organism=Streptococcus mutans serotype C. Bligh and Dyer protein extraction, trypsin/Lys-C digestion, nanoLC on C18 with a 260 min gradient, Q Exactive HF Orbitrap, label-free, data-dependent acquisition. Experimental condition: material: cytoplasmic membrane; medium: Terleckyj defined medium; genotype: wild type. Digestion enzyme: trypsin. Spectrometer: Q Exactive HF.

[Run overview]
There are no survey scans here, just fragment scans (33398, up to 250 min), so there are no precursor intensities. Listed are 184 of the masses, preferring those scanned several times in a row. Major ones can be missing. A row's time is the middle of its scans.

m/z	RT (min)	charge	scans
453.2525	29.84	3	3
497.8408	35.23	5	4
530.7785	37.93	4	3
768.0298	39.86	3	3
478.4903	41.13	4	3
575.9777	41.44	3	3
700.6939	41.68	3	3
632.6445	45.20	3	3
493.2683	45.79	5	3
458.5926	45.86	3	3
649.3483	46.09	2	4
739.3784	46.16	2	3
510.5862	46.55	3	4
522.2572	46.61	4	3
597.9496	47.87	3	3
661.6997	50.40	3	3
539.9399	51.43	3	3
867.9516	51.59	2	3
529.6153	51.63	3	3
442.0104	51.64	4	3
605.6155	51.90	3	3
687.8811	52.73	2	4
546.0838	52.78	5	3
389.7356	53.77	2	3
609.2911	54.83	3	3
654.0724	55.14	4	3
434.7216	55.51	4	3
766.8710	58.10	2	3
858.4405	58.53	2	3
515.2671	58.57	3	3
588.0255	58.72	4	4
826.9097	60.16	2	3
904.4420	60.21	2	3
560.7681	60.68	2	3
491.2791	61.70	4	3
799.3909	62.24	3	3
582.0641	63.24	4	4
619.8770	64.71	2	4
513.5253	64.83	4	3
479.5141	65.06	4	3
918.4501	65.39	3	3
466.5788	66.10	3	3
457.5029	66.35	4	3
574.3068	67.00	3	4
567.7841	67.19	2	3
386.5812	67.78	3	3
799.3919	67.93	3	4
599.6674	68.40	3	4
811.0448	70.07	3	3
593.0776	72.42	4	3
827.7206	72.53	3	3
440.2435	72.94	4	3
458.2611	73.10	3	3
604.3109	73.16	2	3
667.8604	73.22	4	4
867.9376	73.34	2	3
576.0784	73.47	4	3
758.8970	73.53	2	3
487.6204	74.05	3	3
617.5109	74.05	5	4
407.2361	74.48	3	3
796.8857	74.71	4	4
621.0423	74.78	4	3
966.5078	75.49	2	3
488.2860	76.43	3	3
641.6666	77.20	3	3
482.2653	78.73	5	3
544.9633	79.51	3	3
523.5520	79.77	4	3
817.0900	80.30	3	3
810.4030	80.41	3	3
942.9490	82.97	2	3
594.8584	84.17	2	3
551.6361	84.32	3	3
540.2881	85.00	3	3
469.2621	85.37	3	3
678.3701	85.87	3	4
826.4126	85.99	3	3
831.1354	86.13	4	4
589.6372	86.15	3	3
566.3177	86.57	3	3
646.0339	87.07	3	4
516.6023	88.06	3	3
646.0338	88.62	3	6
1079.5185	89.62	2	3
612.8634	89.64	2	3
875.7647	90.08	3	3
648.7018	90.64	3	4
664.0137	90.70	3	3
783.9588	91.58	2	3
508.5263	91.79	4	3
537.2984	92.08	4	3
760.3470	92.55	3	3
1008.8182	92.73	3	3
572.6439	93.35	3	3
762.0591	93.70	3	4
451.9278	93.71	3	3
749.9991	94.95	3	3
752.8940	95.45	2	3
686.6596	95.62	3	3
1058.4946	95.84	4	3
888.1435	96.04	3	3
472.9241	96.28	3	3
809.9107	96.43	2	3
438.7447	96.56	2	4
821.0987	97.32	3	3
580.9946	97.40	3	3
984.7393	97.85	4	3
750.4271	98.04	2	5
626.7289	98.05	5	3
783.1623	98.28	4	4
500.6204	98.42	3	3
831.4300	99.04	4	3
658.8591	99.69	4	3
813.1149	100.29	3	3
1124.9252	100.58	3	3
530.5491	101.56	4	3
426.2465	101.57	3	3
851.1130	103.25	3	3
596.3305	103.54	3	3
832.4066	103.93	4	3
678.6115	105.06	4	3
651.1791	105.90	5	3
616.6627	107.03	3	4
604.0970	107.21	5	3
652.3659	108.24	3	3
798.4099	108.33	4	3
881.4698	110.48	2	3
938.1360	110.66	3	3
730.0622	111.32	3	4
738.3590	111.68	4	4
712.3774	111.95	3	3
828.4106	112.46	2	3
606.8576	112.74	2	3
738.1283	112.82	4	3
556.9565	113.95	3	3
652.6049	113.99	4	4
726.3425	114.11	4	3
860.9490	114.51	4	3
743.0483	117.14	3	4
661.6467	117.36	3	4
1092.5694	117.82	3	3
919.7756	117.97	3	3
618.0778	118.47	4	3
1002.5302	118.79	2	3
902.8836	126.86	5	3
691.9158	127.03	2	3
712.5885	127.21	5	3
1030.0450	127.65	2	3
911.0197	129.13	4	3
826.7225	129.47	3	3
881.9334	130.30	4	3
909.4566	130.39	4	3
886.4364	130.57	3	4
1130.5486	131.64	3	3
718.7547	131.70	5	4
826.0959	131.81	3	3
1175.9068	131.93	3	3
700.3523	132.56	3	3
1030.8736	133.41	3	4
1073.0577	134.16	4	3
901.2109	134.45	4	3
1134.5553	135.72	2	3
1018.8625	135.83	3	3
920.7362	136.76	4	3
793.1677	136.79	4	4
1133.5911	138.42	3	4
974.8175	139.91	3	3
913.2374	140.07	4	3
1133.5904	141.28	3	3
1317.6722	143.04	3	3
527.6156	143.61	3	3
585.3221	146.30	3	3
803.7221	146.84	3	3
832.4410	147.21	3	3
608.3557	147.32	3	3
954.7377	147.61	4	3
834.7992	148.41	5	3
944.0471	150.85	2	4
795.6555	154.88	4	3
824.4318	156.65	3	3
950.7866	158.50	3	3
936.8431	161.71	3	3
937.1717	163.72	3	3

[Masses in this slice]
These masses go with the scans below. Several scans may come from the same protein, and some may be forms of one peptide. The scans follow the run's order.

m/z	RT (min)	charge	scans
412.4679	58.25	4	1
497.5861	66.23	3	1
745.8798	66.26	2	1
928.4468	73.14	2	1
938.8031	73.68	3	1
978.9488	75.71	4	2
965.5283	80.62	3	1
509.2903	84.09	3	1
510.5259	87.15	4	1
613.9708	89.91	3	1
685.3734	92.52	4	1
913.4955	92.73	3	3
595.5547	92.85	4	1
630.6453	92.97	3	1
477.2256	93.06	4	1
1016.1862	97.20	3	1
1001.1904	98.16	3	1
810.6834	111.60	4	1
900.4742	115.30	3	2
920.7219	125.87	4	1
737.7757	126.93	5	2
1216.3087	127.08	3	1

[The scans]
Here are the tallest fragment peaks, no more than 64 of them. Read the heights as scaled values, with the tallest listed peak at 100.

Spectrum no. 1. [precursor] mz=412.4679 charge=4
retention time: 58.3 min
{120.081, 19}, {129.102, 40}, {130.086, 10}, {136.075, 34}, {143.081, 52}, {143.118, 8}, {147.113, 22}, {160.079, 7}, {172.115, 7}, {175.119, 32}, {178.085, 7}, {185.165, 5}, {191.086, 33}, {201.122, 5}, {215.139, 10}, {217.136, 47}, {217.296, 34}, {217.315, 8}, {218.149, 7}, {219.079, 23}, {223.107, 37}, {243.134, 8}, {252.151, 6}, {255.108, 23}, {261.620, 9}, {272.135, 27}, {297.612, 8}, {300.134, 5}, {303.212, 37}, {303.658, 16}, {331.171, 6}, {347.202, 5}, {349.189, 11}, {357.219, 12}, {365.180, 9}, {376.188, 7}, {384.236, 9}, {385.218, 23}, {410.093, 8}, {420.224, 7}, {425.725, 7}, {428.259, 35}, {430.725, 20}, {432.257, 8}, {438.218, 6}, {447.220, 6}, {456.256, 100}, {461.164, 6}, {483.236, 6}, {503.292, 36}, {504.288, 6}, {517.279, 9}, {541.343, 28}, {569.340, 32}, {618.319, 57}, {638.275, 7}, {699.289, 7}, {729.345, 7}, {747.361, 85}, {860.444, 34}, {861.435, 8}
Identified fragments: b4 at 456.256, y6 at 747.361, y5 at 618.319, y2 at 303.212, y4 at 503.292, a4 at 428.259, y7 at 860.444, internal SM-CO at 191.086, y1 at 175.119, b5 at 569.340, a5 at 541.343, b2 at 272.135, internal SM at 219.079, b3 at 385.218, b2-NH3 at 255.108, y7++ at 430.725, a3 at 357.219, internal IE-CO at 215.139, y6-H2O++ at 365.180, internal IE at 243.134, y3 at 432.257, y6-H2O at 729.345, y8+++ at 331.171, y4++ at 252.151, internal LS at 201.122
Leading candidate: DRIALSMIEDAEKR, probability 99%

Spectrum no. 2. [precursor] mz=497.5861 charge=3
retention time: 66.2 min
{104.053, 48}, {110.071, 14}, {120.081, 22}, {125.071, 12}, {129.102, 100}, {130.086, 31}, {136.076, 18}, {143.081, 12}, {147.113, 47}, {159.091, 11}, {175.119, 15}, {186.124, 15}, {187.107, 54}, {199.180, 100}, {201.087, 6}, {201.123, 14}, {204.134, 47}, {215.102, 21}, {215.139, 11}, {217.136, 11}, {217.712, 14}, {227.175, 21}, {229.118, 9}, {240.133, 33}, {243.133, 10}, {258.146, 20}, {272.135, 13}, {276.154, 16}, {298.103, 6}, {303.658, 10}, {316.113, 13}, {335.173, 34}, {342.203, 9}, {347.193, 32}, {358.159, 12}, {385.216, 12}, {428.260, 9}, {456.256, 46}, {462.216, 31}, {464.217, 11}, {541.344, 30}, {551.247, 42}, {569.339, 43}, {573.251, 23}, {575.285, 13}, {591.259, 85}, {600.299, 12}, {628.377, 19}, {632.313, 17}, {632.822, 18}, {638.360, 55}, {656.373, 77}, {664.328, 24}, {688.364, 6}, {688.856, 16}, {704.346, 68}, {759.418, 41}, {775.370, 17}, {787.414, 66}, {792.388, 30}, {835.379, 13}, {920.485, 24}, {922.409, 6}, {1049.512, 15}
Compared with scan 1, this peptide measures about 156.11 Da lighter. Recurring here: scan 1's b2, b3, b4 and b5. Moved by the same mass: that scan's y3 to 276.154 (y2 here), y4 to 347.193 (y3 here), y5 to 462.216 (y4 here), y6 to 591.259 (y5 here), y7 to 704.346 (y6 here).
Identified fragments: y1-H2O at 129.102, y5 at 591.259, b6 at 656.373, y6 at 704.346, b7 at 787.414, b6-H2O at 638.360, immonium M at 104.053, y1 at 147.113, b4 at 456.256, b5 at 569.339, a7 at 759.418, y3 at 347.193, y1-NH3 at 130.086, y4 at 462.216, a5 at 541.344, y5-H2O at 573.251, y2-H2O at 258.146, a6 at 628.377, y2 at 276.154, internal LS at 201.123, y7 at 835.379, b2 at 272.135, internal EDA at 316.113, b3 at 385.216, internal IED at 358.159, internal IE-CO at 215.139, internal IE at 243.133, a4 at 428.260, y12++ at 688.364, y8 at 922.409, internal AE at 201.087, internal EDA-H2O at 298.103
Leading candidate: DRIALSMIEDAEK, probability 90%

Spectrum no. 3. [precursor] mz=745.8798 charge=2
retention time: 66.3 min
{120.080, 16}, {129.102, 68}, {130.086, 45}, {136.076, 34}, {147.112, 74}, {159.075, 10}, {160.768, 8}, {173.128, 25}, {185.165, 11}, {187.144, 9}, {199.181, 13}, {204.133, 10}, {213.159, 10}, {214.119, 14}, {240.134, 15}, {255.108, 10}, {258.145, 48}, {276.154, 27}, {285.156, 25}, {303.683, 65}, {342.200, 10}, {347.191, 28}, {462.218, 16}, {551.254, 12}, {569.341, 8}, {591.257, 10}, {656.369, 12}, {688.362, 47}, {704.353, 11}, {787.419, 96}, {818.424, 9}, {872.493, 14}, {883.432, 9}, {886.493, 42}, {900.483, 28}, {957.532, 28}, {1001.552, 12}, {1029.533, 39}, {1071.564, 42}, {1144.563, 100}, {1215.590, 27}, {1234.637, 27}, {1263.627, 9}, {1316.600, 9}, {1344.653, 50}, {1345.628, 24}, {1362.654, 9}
Same neutral mass as scan 2, at another charge and at about the same time. Recurring here: scan 2's b7, y1, y2, y3, y4, y5, y6 and y12++.
Identified fragments: b10 at 1144.563, b7 at 787.419, y1 at 147.112, y1-H2O at 129.102, b12 at 1344.653, y2-H2O at 258.145, y12++ at 688.362, y1-NH3 at 130.086, b9 at 1029.533, b8 at 900.483, y3 at 347.191, b11 at 1215.590, y2 at 276.154, y4 at 462.218, b6 at 656.369, y6 at 704.353, b2-NH3 at 255.108, y5 at 591.257, b5 at 569.341
Leading candidate: DRIALSMIEDAEK, probability 99%

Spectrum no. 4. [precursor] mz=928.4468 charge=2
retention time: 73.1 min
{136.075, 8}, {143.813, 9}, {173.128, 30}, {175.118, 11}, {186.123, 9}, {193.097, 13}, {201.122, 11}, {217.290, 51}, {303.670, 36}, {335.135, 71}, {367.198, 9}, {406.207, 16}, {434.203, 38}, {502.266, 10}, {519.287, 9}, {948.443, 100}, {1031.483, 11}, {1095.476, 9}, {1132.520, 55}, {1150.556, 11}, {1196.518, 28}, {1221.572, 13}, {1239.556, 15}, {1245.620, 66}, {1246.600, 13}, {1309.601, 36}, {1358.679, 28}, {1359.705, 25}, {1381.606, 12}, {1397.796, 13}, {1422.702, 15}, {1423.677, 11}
Identified fragments: y8 at 948.443, b3 at 335.135, y10-CH4SO at 1132.520, b4 at 434.203, y11 at 1309.601, y10 at 1196.518, a4 at 406.207, y12 at 1422.702, a2 at 193.097, y9-CH4SO at 1031.483, y1 at 175.118, y9 at 1095.476, immonium Y at 136.075
Leading candidate: GYNVIITM[Oxidation]PETMSVER, probability 90%

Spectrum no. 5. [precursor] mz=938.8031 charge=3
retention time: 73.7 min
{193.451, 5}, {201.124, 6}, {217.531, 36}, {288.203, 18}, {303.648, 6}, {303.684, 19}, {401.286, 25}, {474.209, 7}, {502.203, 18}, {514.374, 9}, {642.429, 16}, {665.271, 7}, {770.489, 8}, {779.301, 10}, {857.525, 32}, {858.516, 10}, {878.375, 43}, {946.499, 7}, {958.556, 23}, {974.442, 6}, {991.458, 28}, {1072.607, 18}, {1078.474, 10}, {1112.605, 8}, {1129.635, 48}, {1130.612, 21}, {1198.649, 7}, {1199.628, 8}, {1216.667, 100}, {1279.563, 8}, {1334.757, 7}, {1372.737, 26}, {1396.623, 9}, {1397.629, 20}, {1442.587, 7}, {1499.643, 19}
Identified fragments: y11 at 1216.667, y10 at 1129.635, b7 at 878.375, y7 at 857.525, b8 at 991.458, y13 at 1372.737, y3 at 401.286, y8 at 958.556, b13 at 1499.643, b4 at 502.203, y9 at 1072.607, y2 at 288.203, y5 at 642.429, b6 at 779.301, b9 at 1078.474, y4 at 514.374, y11-NH3 at 1199.628, b11 at 1279.563, y10-NH3 at 1112.605, y6 at 770.489, y11-H2O at 1198.649, a4 at 474.209, b5 at 665.271, b8-NH3 at 974.442, internal LS at 201.124
Leading candidate: SNYHYNVLSSNYGVSGNTSQQILIR, probability 90%

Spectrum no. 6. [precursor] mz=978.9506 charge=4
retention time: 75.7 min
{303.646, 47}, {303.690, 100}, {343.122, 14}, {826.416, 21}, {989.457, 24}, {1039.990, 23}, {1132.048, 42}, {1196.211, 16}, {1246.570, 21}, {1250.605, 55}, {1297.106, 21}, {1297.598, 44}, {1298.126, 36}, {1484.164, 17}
Identified fragments: y11 at 1250.605, y23++ M+1 at 1297.598, y20++ at 1132.048, y18++ at 1039.990, y23++ at 1297.106, y7 at 826.416, y22++ at 1246.570
Leading candidate: AVGTSDSEAESGEVTNDALSEGDRFHPNNVGYQIMSK picked at isotope +1, probability 60%; none of these, probability 40%

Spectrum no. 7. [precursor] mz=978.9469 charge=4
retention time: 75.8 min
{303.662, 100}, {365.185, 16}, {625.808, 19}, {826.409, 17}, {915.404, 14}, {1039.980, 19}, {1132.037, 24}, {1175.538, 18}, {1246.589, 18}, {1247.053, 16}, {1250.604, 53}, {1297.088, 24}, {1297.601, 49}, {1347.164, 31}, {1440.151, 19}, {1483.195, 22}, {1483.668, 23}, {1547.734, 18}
Identified fragments: y5++ at 303.662, y11 at 1250.604, y23++ M+1 at 1297.601, y23++ at 1297.088, y20++ at 1132.037, y27++ at 1483.195, y18++ at 1039.980, y11++ at 625.808, y22++ at 1246.589, y28++ at 1547.734, y7 at 826.409, y3 at 365.185
Leading candidate: AVGTSDSEAESGEVTNDALSEGDRFHPNNVGYQIMSK picked at isotope +1, probability 65%; AVGTSDSEAESGEVTN[Deamidated]DALSEGDRFHPNNVGYQIMSK, probability 25%
Deamidation and a 13C precursor both add about 1 Da.

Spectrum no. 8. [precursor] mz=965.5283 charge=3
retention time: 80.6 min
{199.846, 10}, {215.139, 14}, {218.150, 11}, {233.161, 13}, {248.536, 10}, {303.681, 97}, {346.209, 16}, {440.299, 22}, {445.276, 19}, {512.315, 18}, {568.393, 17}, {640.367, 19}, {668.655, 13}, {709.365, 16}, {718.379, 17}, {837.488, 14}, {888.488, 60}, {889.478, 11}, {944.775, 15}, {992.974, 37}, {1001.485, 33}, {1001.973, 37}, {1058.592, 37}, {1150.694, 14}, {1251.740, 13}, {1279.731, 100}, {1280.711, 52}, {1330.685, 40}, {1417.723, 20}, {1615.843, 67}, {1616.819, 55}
Identified fragments: b12 at 1279.731, y17 at 1615.843, y9 at 888.488, b27-NH3++ at 1330.685, y11 at 1058.592, b4 at 440.299, y15 at 1417.723, y5 at 445.276, b12++ at 640.367, y7 at 718.379, b5 at 568.393, y15++ at 709.365, y4 at 346.209, b8 at 837.488, internal TI at 215.139, b11 at 1150.694, a12 at 1251.740, y2 at 218.150
Leading candidate: RGLIKPGDTIVEPTSGNTGIGLSWVGAAK, probability 90%

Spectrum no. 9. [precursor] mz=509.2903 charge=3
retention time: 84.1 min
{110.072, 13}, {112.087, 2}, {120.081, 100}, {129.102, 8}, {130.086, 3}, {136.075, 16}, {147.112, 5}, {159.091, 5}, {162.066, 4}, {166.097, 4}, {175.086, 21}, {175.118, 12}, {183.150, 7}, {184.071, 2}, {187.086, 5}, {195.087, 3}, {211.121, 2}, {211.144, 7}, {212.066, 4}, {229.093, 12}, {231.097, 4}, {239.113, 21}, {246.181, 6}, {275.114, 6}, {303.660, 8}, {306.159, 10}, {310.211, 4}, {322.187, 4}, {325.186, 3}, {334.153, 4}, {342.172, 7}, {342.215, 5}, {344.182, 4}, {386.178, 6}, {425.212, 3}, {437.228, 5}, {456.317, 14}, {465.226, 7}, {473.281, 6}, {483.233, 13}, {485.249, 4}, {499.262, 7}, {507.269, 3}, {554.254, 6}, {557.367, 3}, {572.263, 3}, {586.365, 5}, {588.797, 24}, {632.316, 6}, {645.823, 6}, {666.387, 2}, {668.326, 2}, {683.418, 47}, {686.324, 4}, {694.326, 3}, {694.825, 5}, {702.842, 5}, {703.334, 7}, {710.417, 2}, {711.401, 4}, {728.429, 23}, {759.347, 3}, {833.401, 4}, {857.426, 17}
Identified fragments: y7 at 728.429, y4 at 456.317, b2 at 229.093, y1-H2O at 129.102, b5-H2O at 554.254, y2 at 246.181, y1 at 147.112, b2-NH3 at 212.066, y7-NH3 at 711.401, b4-H2O at 425.212, y1-NH3 at 130.086, b5 at 572.263, y5 at 557.367, y7-H2O at 710.417, b6-NH3 at 668.326
Leading candidate: NNITELIGNTPIVK, probability 99%

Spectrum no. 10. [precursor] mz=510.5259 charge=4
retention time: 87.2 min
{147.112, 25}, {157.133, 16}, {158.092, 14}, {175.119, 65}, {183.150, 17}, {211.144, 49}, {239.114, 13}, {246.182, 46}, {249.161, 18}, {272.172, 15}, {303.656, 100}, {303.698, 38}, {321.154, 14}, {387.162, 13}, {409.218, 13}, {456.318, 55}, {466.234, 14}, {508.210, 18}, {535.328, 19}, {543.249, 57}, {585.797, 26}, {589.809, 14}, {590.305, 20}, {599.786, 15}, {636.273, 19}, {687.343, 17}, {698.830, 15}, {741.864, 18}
Identified fragments: b9++ at 543.249, y4 at 456.318, y2 at 246.182, y1 at 147.112, b13++ at 741.864, b6-NH3 at 687.343, b10++ at 599.786
Leading candidate: AKIYNNITELIGNTPIVK and a calcium ion in place of two protons (+37.947 Da), position not fixed by the fragments, probability 40%; none of these, probability 60%

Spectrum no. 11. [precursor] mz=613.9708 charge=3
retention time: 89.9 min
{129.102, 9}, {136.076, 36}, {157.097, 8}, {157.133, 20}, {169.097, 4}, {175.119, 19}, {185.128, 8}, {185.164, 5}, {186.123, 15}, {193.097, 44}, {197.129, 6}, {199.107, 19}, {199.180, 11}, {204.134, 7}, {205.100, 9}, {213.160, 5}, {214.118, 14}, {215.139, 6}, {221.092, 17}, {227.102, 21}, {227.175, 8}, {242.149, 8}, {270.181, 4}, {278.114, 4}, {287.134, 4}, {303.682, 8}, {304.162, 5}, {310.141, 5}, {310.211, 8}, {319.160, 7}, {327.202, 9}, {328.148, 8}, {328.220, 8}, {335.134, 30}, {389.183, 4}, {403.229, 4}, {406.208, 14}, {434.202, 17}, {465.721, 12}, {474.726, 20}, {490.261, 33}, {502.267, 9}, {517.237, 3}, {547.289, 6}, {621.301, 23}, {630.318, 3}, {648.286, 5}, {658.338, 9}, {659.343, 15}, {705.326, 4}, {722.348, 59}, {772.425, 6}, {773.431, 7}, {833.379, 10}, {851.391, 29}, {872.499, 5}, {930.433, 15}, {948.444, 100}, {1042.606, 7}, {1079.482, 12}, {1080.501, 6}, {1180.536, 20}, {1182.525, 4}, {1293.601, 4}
Relative to scan 4, the neutral mass is about 15.99 Da lighter. The peaks in common include that scan's b3, b4, y1 and y8. Shifted by that mass: that scan's y9 to 1079.482, y10 to 1180.536.
Identified fragments: y8 at 948.444, y6 at 722.348, a2 at 193.097, immonium Y at 136.076, y4 at 490.261, b3 at 335.134, y7 at 851.391, y5 at 621.301, internal PE at 227.102, y8++ at 474.726, y10 at 1180.536, y1 at 175.119, internal PE-CO at 199.107, b4 at 434.202, b2 at 221.092, y8-H2O at 930.433, internal NV-CO at 186.123, internal NV at 214.118, a4 at 406.208, y8-H2O++ at 465.721, y9 at 1079.482, internal II-CO at 199.180, y7-H2O at 833.379, internal NVI at 327.202, internal II at 227.175, internal IIT at 328.220, internal IIT-H2O at 310.211, internal PET at 328.148, b5 at 547.289, internal IT at 215.139, internal IT-H2O at 197.129, internal PET-H2O at 310.141, internal VI at 213.160, internal VI-CO at 185.164, y2 at 304.162, y2-NH3 at 287.134, y3 at 403.229, y6-NH3 at 705.326, internal YN at 278.114
Leading candidate: GYNVIITMPETMSVER, probability 99%

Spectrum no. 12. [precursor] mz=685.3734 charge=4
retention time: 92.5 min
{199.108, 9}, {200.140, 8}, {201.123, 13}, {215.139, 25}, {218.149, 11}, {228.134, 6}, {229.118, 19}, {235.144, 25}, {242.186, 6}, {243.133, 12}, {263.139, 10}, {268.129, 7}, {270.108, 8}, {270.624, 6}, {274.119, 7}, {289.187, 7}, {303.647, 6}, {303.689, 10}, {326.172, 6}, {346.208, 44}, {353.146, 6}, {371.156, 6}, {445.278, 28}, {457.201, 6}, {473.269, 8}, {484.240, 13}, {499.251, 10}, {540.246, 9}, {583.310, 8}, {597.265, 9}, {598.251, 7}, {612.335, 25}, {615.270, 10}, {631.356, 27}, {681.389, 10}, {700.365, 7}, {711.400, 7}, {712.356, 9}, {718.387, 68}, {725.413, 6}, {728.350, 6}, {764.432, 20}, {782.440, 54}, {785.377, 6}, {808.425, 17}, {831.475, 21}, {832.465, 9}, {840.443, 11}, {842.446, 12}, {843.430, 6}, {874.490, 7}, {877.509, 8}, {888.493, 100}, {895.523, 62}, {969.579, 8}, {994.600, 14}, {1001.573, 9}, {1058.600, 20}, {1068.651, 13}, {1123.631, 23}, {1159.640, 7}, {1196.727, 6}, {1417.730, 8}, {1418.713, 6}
Relative to scan 8, this peptide measures about 156.10 Da lighter. The peaks in common include that scan's y2, y4, y5, y7, y9, y11 and y15. Shifted by that mass: that scan's b8 to 681.389 (b7 here), b11 to 994.600 (b10 here), b12 to 1123.631 (b11 here).
Identified fragments: y9 at 888.493, y7 at 718.387, b9 at 895.523, b8 at 782.440, y4 at 346.208, y5 at 445.278, y6 at 631.356, internal TI at 215.139, b11 at 1123.631, y8 at 831.475, b8-H2O at 764.432, y11 at 1058.600, internal VE at 229.118, y17++ at 808.425, b10 at 994.600, y2-NH3 at 201.123, internal PGDTI at 484.240, y2 at 218.149, b7 at 681.389, y10 at 1001.573, internal PT at 199.108, b9-H2O at 877.509, internal PGD at 270.108, internal PGDTIV at 583.310, y2-H2O at 200.140, y15 at 1417.730, internal SW at 274.119, y3 at 289.187, y12 at 1159.640, internal VEP at 326.172, internal GIG at 228.134, internal PGDT at 371.156, internal PTSGN at 457.201, internal IK at 242.186
Leading candidate: GLIKPGDTIVEPTSGNTGIGLSWVGAAK, probability 99%

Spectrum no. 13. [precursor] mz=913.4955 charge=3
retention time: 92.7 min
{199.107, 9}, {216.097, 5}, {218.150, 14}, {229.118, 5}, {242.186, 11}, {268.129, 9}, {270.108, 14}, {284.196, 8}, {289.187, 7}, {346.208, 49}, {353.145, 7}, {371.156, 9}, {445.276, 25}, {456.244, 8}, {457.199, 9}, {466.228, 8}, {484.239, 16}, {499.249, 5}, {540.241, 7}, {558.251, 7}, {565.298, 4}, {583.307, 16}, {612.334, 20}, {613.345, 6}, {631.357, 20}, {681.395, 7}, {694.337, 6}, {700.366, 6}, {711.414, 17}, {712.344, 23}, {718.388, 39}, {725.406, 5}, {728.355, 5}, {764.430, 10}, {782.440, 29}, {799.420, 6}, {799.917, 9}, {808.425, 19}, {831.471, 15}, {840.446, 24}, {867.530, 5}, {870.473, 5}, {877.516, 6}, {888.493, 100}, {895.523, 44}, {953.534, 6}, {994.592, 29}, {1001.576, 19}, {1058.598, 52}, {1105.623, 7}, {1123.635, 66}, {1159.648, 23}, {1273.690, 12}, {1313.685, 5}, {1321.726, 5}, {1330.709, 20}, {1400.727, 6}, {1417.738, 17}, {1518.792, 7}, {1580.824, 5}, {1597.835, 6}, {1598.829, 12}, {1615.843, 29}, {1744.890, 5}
Same neutral mass as scan 12, in a different charge state and at about the same time. Shared peaks include scan 12's y7, y8, y9, y10, y11, y12, y15 and y17++.
Identified fragments: y9 at 888.493, b11 at 1123.635, y11 at 1058.598, y4 at 346.208, b9 at 895.523, y7 at 718.388, b8 at 782.440, b10 at 994.592, y17 at 1615.843, y5 at 445.276, y12 at 1159.648, y14 at 1330.709, y6 at 631.357, y17++ at 808.425, y10 at 1001.576, y15 at 1417.738, internal PGDTIV at 583.307, internal PGDTI at 484.239, y8 at 831.471, internal PGD at 270.108, y2 at 218.150, y13 at 1273.690, y17-NH3 at 1598.829, internal IK at 242.186, b8-H2O at 764.430, internal PGDT at 371.156, internal PT at 199.107, y17-NH3++ at 799.917, b3 at 284.196, y16 at 1518.792, internal PTSGNT at 558.251, b11-H2O at 1105.623, y3 at 289.187, b7 at 681.395, y17-H2O at 1597.835, y17-H2O++ at 799.420, y15-NH3 at 1400.727, b9-H2O at 877.516, internal VE at 229.118, y14-NH3 at 1313.685, a9 at 867.530, b13 at 1321.726, internal NT at 216.097, y18 at 1744.890
Leading candidate: GLIKPGDTIVEPTSGNTGIGLSWVGAAK, probability 99%

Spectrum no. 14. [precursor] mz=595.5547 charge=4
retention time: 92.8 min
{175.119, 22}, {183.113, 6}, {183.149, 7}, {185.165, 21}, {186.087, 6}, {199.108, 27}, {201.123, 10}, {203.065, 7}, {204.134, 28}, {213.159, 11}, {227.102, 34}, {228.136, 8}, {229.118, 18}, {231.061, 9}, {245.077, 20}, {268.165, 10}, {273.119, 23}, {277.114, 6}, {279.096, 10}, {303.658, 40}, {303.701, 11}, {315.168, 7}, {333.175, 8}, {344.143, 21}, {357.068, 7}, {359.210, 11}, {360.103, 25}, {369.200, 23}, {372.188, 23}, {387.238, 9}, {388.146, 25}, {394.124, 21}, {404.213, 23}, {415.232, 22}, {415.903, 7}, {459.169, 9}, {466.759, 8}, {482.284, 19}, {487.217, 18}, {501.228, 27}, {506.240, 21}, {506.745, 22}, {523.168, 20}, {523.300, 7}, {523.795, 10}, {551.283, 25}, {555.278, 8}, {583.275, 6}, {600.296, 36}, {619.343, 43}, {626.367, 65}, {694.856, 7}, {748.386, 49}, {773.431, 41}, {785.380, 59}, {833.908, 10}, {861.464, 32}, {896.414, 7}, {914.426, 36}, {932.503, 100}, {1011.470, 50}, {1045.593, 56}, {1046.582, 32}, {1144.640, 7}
Identified fragments: y8 at 932.503, y9 at 1045.593, y6 at 748.386, y5 at 619.343, b6 at 600.296, y7 at 861.464, b5 at 501.228, internal DSGQ at 388.146, internal DDE at 360.103, y3 at 369.200, internal SGQV at 372.188, internal SGQ at 273.119, y1 at 175.119, internal YDD at 394.124, internal DEV at 344.143, internal YDDE at 523.168, y4 at 482.284, b2 at 229.118, y14++ at 833.908, a2 at 201.123, internal DDEV at 459.169, y8++ at 466.759, y10 at 1144.640, y12++ at 694.856, y9++ at 523.300, b6-NH3 at 583.275
Leading candidate: IDSGQVIYDDEVIAIEHLGHR, probability 99%

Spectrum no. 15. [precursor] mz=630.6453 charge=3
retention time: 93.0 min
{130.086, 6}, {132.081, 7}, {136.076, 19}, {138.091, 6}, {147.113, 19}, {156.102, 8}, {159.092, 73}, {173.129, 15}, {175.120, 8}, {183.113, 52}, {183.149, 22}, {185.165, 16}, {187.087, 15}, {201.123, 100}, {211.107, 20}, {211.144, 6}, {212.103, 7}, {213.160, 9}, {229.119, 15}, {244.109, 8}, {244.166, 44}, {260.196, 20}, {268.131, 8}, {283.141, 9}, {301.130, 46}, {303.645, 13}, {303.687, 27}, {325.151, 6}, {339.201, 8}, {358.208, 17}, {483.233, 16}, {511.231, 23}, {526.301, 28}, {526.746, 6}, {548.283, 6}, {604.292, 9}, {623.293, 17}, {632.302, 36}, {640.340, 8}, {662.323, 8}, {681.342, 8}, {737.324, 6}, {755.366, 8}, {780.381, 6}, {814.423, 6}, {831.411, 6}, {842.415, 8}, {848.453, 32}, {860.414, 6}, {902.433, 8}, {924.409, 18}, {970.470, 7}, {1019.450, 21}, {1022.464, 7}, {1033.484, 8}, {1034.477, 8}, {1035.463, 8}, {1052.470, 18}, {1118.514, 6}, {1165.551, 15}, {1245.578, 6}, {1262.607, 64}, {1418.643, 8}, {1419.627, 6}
Identified fragments: a2 at 201.123, immonium W at 159.092, y11 at 1262.607, internal GGW at 301.130, y2 at 244.166, y5 at 526.301, b5-H2O at 511.231, internal PL-CO at 183.149, b2-H2O at 211.107, y1 at 147.113, y8 at 924.409, y9 at 1052.470, y11-NH3++ at 623.293, y3 at 358.208, y10 at 1165.551, b2 at 229.119, internal NPA at 283.141, b3-H2O at 268.131, internal PLQ at 339.201, y9-NH3 at 1035.463, y9-H2O at 1034.477, internal GW at 244.109, y6 at 640.340, y12++ at 681.342, internal NP at 212.103, y15++ at 831.411, internal PL at 211.144, y11-NH3 at 1245.578, y1-NH3 at 130.086, internal PLQFD[Cation:Na]N at 737.324, y9++ at 526.746, b4-H2O at 325.151
Leading candidate: EVGGWVPLQFDNPANPK with a sodium ion in place of a proton (+21.982 Da) (unlocalised), probability 90%

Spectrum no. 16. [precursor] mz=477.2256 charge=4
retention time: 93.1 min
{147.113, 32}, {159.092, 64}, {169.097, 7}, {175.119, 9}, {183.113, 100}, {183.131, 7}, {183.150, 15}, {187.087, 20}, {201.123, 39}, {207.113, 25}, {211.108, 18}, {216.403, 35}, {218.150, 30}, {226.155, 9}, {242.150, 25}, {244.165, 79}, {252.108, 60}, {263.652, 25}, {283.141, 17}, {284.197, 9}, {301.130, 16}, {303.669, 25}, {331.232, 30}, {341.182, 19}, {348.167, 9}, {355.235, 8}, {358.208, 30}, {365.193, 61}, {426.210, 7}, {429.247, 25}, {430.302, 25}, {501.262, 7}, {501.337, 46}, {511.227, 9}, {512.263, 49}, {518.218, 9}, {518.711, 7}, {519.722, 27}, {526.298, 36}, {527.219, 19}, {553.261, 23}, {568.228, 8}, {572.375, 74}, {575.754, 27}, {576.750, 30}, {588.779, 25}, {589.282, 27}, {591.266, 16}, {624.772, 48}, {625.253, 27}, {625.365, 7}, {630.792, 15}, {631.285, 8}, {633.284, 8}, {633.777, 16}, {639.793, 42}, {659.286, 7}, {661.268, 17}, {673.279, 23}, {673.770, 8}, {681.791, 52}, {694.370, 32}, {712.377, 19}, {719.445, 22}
Identified fragments: y2 at 244.165, immonium W at 159.092, y11++ at 639.793, a2 at 201.123, y5 at 526.298, y1 at 147.113, y3 at 358.208, y4 at 429.247, y5++ at 263.652, y3-NH3 at 341.182, b2-H2O at 211.108, internal NPA at 283.141, internal GGW at 301.130, y10++ at 591.266, y11-H2O++ at 630.792, y2-H2O at 226.155, b5-H2O at 511.227, y11-NH3++ at 631.285
Leading candidate: EVGGWVPLQFDNPANPK with a calcium ion in place of two protons (+37.947 Da); the site is not settled, probability 40%; none of these, probability 60%

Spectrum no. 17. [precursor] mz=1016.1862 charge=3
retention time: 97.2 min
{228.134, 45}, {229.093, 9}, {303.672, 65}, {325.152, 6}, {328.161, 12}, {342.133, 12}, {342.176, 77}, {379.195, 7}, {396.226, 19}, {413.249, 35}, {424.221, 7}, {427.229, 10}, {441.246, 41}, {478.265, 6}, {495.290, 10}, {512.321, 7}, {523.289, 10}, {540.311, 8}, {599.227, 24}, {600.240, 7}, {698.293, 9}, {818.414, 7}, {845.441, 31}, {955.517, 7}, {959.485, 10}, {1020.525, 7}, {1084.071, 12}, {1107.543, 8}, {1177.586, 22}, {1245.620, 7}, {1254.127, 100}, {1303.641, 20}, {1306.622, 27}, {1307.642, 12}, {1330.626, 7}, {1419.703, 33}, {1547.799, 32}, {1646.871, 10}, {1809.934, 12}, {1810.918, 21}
Identified fragments: y23++ at 1254.127, b3 at 342.176, b2 at 228.134, b4 at 441.246, a4 at 413.249, y13 at 1419.703, y14 at 1547.799, y8 at 845.441, y12 at 1306.622, internal PEDAAD at 599.227, y11 at 1177.586, y24++ at 1303.641, internal NNV at 328.161, y16 at 1809.934, y15 at 1646.871, y9 at 959.485, internal NNVV at 427.229, b5-NH3 at 523.289, internal NN at 229.093, b5 at 540.311, b4-NH3 at 424.221, y23-NH3++ at 1245.620, b3-NH3 at 325.152
Leading candidate: LNNVVPEDAADVYVKLEAFNPGSSVKDR, probability 90%

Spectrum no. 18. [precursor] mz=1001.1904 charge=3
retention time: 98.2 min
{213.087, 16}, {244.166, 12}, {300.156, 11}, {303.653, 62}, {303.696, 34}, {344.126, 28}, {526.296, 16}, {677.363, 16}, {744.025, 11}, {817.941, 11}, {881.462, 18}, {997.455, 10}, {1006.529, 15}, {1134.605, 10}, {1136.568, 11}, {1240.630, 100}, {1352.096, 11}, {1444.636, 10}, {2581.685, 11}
Identified fragments: y11 at 1240.630, b17++ at 881.462, y5 at 526.296, b10 at 1006.529, y2 at 244.166, internal AID at 300.156, b11 at 1134.605
Leading candidate: GAIDKAHEIAKEVGGWVPLQFDNPANPK, probability 60%; none of these, probability 40%

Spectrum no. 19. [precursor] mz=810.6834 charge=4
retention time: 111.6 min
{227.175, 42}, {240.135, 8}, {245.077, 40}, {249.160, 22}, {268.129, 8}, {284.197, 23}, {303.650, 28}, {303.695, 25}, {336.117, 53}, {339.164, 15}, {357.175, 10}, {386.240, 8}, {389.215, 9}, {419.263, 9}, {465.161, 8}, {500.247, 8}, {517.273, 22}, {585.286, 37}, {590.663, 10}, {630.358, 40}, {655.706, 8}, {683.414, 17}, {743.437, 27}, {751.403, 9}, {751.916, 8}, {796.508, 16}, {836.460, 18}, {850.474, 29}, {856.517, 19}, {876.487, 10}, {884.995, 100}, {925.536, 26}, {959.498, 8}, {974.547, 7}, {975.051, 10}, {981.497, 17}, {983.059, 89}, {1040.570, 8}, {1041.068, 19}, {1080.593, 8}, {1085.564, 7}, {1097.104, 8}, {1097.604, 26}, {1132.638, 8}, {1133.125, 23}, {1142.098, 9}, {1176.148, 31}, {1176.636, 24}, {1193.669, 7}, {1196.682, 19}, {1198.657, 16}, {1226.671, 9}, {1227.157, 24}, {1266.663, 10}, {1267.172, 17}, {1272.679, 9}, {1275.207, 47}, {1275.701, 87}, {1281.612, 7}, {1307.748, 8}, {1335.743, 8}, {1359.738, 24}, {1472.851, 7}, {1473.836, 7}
Identified fragments: y16++ at 983.059, y22++ M+1 at 1275.701, internal GYD at 336.117, y22++ at 1275.207, b2 at 227.175, y5 at 630.358, internal PTSALD at 585.286, y20++ at 1176.148, y22+++ at 850.474, y6 at 743.437, y15-H2O++ at 925.536, b3 at 284.197, y4 at 517.273, y17++ M+1 at 1041.068, y7 at 856.517, y22-NH3++ M+1 at 1267.172, internal QEV-H2O at 339.164, internal QEV at 357.175, y22-NH3++ at 1266.663, y16-NH3++ M+1 at 975.051, y3 at 389.215, y21++ at 1226.671, internal GYDE at 465.161, y4-NH3 at 500.247, y16+++ at 655.706, y17++ at 1040.570, y18++ at 1097.104, y19++ at 1132.638, y16-NH3++ at 974.547
Leading candidate: IIGYDEPTSALDPELRQEVEKLILQNQK, probability 99%

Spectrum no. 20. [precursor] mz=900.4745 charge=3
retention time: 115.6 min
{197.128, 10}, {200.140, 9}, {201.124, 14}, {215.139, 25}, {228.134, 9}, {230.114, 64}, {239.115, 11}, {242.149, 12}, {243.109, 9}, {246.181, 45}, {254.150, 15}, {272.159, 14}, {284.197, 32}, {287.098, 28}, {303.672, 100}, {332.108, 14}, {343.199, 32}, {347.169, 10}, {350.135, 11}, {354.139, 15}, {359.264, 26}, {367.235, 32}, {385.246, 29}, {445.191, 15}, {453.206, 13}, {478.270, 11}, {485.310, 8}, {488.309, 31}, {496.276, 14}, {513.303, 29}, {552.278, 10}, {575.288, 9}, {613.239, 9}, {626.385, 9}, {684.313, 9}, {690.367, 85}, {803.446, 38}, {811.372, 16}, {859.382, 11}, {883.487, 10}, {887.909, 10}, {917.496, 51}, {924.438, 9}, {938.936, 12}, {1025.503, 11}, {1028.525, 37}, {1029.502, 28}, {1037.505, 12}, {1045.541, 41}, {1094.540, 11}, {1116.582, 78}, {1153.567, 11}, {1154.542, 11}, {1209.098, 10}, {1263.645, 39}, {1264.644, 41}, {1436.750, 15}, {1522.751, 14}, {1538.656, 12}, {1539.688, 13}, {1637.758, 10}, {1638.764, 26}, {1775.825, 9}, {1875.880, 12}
Identified fragments: y6 at 690.367, y10 at 1116.582, internal TQ at 230.114, y8 at 917.496, y2 at 246.181, y9 at 1045.541, y11 M+1 at 1264.644, y11 at 1263.645, y7 at 803.446, y9-NH3 at 1028.525, b4-H2O at 367.235, b3 at 284.197, y4 at 488.309, b4 at 385.246, b5 at 513.303, y3 at 359.264, internal IT at 215.139, b13 at 1436.750, internal ISDE at 445.191, internal THD at 354.139, internal GIT-H2O at 254.150, b5-NH3 at 496.276, internal VT at 201.124, internal GIT at 272.159, internal SDE at 332.108, y13 at 1522.751, internal VTHD at 453.206, internal QI at 242.149, y16 at 1875.880, y18++ at 1037.505, internal TH at 239.115, y15++ at 887.909, y14 at 1637.758, internal QFA at 347.169, internal IT-H2O at 197.128, internal QN at 243.109, internal NI-CO at 200.140, internal NI at 228.134, b6 at 626.385
Leading candidate: LGITQIVVTHDMQFAQNISDEIVK, probability 99%

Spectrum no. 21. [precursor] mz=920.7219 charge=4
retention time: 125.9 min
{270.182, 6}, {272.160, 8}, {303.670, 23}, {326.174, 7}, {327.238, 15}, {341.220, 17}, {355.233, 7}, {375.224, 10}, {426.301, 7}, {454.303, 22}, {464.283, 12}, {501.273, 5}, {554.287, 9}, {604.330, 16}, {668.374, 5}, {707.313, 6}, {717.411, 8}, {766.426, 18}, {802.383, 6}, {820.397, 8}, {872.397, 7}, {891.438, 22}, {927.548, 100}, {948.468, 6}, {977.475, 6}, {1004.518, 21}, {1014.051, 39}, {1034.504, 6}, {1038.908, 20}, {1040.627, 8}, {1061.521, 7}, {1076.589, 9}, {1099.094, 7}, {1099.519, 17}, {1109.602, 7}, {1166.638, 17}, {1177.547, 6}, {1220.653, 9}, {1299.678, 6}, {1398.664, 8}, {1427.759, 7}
Identified fragments: y8 at 927.548, b8 at 891.438, b9 at 1004.518, y5 at 604.330, y8++ at 464.283, b7 at 820.397, y9 at 1040.627, y6 at 717.411, internal IAIG at 355.233, b7-H2O at 802.383, b6 at 707.313
Leading candidate: ATSFHYIAIGDSLTQGVGDTTDQGGFIPLLSQELK, probability 90%

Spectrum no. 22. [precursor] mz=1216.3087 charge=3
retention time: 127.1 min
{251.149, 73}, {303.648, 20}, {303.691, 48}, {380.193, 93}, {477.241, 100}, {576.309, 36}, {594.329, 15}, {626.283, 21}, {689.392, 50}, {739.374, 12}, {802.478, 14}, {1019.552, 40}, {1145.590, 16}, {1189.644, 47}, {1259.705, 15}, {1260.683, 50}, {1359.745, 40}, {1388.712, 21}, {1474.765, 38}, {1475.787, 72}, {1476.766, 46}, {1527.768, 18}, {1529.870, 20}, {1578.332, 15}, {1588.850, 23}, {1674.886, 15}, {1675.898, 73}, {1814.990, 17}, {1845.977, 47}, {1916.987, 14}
Identified fragments: b3 at 380.193, b2 at 251.149, y14 at 1260.683, y13 at 1189.644, y31++ at 1476.766, y11 at 1019.552, y15 at 1359.745, b5-H2O at 576.309, y17 at 1529.870, y20 at 1814.990, b5 at 594.329
Leading candidate: IHELTTGPEILEAFGSHGLDAVVAGIGTGGTITGISR, probability 90%
Likely co-fragmented peptide: QALSDAGLSLSEIDEVILVGGSTR/2 at m/z 1215.64, with y5 at 477.241, y7 at 689.392, y8 at 802.478, y14 at 1474.765, y16 at 1674.886

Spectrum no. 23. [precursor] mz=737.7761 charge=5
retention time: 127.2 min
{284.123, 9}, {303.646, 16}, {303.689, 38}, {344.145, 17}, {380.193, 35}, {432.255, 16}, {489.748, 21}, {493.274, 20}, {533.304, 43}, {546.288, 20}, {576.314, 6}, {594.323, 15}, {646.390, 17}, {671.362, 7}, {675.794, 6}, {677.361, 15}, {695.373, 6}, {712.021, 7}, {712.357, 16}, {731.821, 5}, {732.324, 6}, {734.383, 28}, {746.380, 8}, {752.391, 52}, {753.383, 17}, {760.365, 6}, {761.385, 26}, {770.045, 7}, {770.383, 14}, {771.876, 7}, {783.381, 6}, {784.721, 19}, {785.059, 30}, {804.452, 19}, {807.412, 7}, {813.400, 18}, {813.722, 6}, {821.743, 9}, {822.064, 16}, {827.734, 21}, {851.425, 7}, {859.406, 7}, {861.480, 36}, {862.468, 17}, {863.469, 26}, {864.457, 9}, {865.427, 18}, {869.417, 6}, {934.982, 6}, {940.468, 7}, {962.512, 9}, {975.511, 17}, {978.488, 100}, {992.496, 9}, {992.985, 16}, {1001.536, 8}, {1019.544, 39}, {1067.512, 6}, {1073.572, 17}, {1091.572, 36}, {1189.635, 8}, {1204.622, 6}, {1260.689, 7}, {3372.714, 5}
Against scan 22, the neutral mass is about 37.94 Da heavier. Recurring here: scan 22's b3, b5, y11, y13 and y14.
Identified fragments: b9 at 978.488, b7 at 752.391, y5 at 533.304, y11 at 1019.544, y9 at 861.480, b10 at 1091.572, b3 at 380.193, y25+++ M+1 at 785.059, precursor-NH3^5 at 734.383, y26+++ at 827.734, b9++ at 489.748, b4 at 493.274, b10++ at 546.288, y8 at 804.452, y25+++ at 784.721, y27+++ at 865.427, y6 at 646.390, b10-H2O at 1073.572, y23+++ M+1 at 712.357, y4 at 432.255, b6-H2O at 677.361, b5 at 594.323, internal GPE at 284.123, y10 at 962.512, y11-H2O at 1001.536, y13 at 1189.635, y14 at 1260.689, y23+++ at 712.021, y23++ at 1067.512, b5-H2O at 576.314, b6 at 695.373
Leading candidate: IHELTTGPEILEAFGSHGLDAVVAGIGTGGTITGISR with a calcium ion in place of two protons (+37.947 Da); the site is not settled, probability 90%

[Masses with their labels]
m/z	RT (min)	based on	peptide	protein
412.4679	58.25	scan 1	DRIALSMIEDAEKR	cysK
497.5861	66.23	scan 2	DRIALSMIEDAEK	cysK
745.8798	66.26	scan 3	DRIALSMIEDAEK	cysK
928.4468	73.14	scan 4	GYNVIITM[Oxidation]PETMSVER	cysK
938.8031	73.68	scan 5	SNYHYNVLSSNYGVSGNTSQQILIR	SGNH/GDSL hydrolase family protein (A0AAX1K0R3)
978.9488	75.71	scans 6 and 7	AVGTSDSEAESGEVTNDALSEGDRFHPNNVGYQIMSK picked at isotope +1 (uncertain)	SGNH/GDSL hydrolase family protein (A0AAX1K0R3)
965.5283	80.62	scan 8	RGLIKPGDTIVEPTSGNTGIGLSWVGAAK	cysK
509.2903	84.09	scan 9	NNITELIGNTPIVK	cysK
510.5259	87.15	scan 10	AKIYNNITELIGNTPIVK with a calcium ion in place of two protons (+37.947 Da); the site is not settled (only a guess)	cysK, if the peptide is right
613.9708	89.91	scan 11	GYNVIITMPETMSVER	cysK
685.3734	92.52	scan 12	GLIKPGDTIVEPTSGNTGIGLSWVGAAK	cysK
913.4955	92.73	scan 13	GLIKPGDTIVEPTSGNTGIGLSWVGAAK	cysK
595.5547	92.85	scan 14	IDSGQVIYDDEVIAIEHLGHR	Amino acid ABC transporter ATP-binding protein (A0AAX1K3Q5)
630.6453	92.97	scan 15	EVGGWVPLQFDNPANPK and a sodium ion in place of a proton (+21.982 Da), position not fixed by the fragments	cysK
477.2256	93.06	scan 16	EVGGWVPLQFDNPANPK + a calcium ion in place of two protons (+37.947 Da) (site open) (only a guess)	cysK, if the peptide is right
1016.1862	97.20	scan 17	LNNVVPEDAADVYVKLEAFNPGSSVKDR	cysK
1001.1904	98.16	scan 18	GAIDKAHEIAKEVGGWVPLQFDNPANPK (uncertain)	cysK, if the peptide is right
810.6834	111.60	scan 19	IIGYDEPTSALDPELRQEVEKLILQNQK	Amino acid ABC transporter ATP-binding protein (A0AAX1K3Q5)
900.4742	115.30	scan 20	LGITQIVVTHDMQFAQNISDEIVK	Amino acid ABC transporter ATP-binding protein (A0AAX1K3Q5)
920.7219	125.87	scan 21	ATSFHYIAIGDSLTQGVGDTTDQGGFIPLLSQELK	SGNH/GDSL hydrolase family protein (A0AAX1K0R3)
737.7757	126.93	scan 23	IHELTTGPEILEAFGSHGLDAVVAGIGTGGTITGISR + a calcium ion in place of two protons (+37.947 Da) (site open)	cysK
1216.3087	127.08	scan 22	IHELTTGPEILEAFGSHGLDAVVAGIGTGGTITGISR	cysK

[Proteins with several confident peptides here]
- Scans 1, 2, 3, 4, 8, 9, 11, 12, 13, 15, 17, 22 and 23: 9 peptides of Cysteine synthase (cysK, A0AAX1JZP6). These scans cover residues 6-103 and 136-189 of its 308 residues. Scans 10, 16 and 18 may belong here too.
- Scans 5, 7 and 21: 3 peptides of SGNH/GDSL hydrolase family protein (IGS65_005030, A0AAX1K0R3). These scans cover residues 48-107 and 235-271 of its 285 residues. Scan 6 may belong here too.
- Scans 14, 19 and 20: 3 peptides of Amino acid ABC transporter ATP-binding protein (IGS65_002405, A0AAX1K3Q5). These scans cover residues 53-73 and 154-205 of its 209 residues.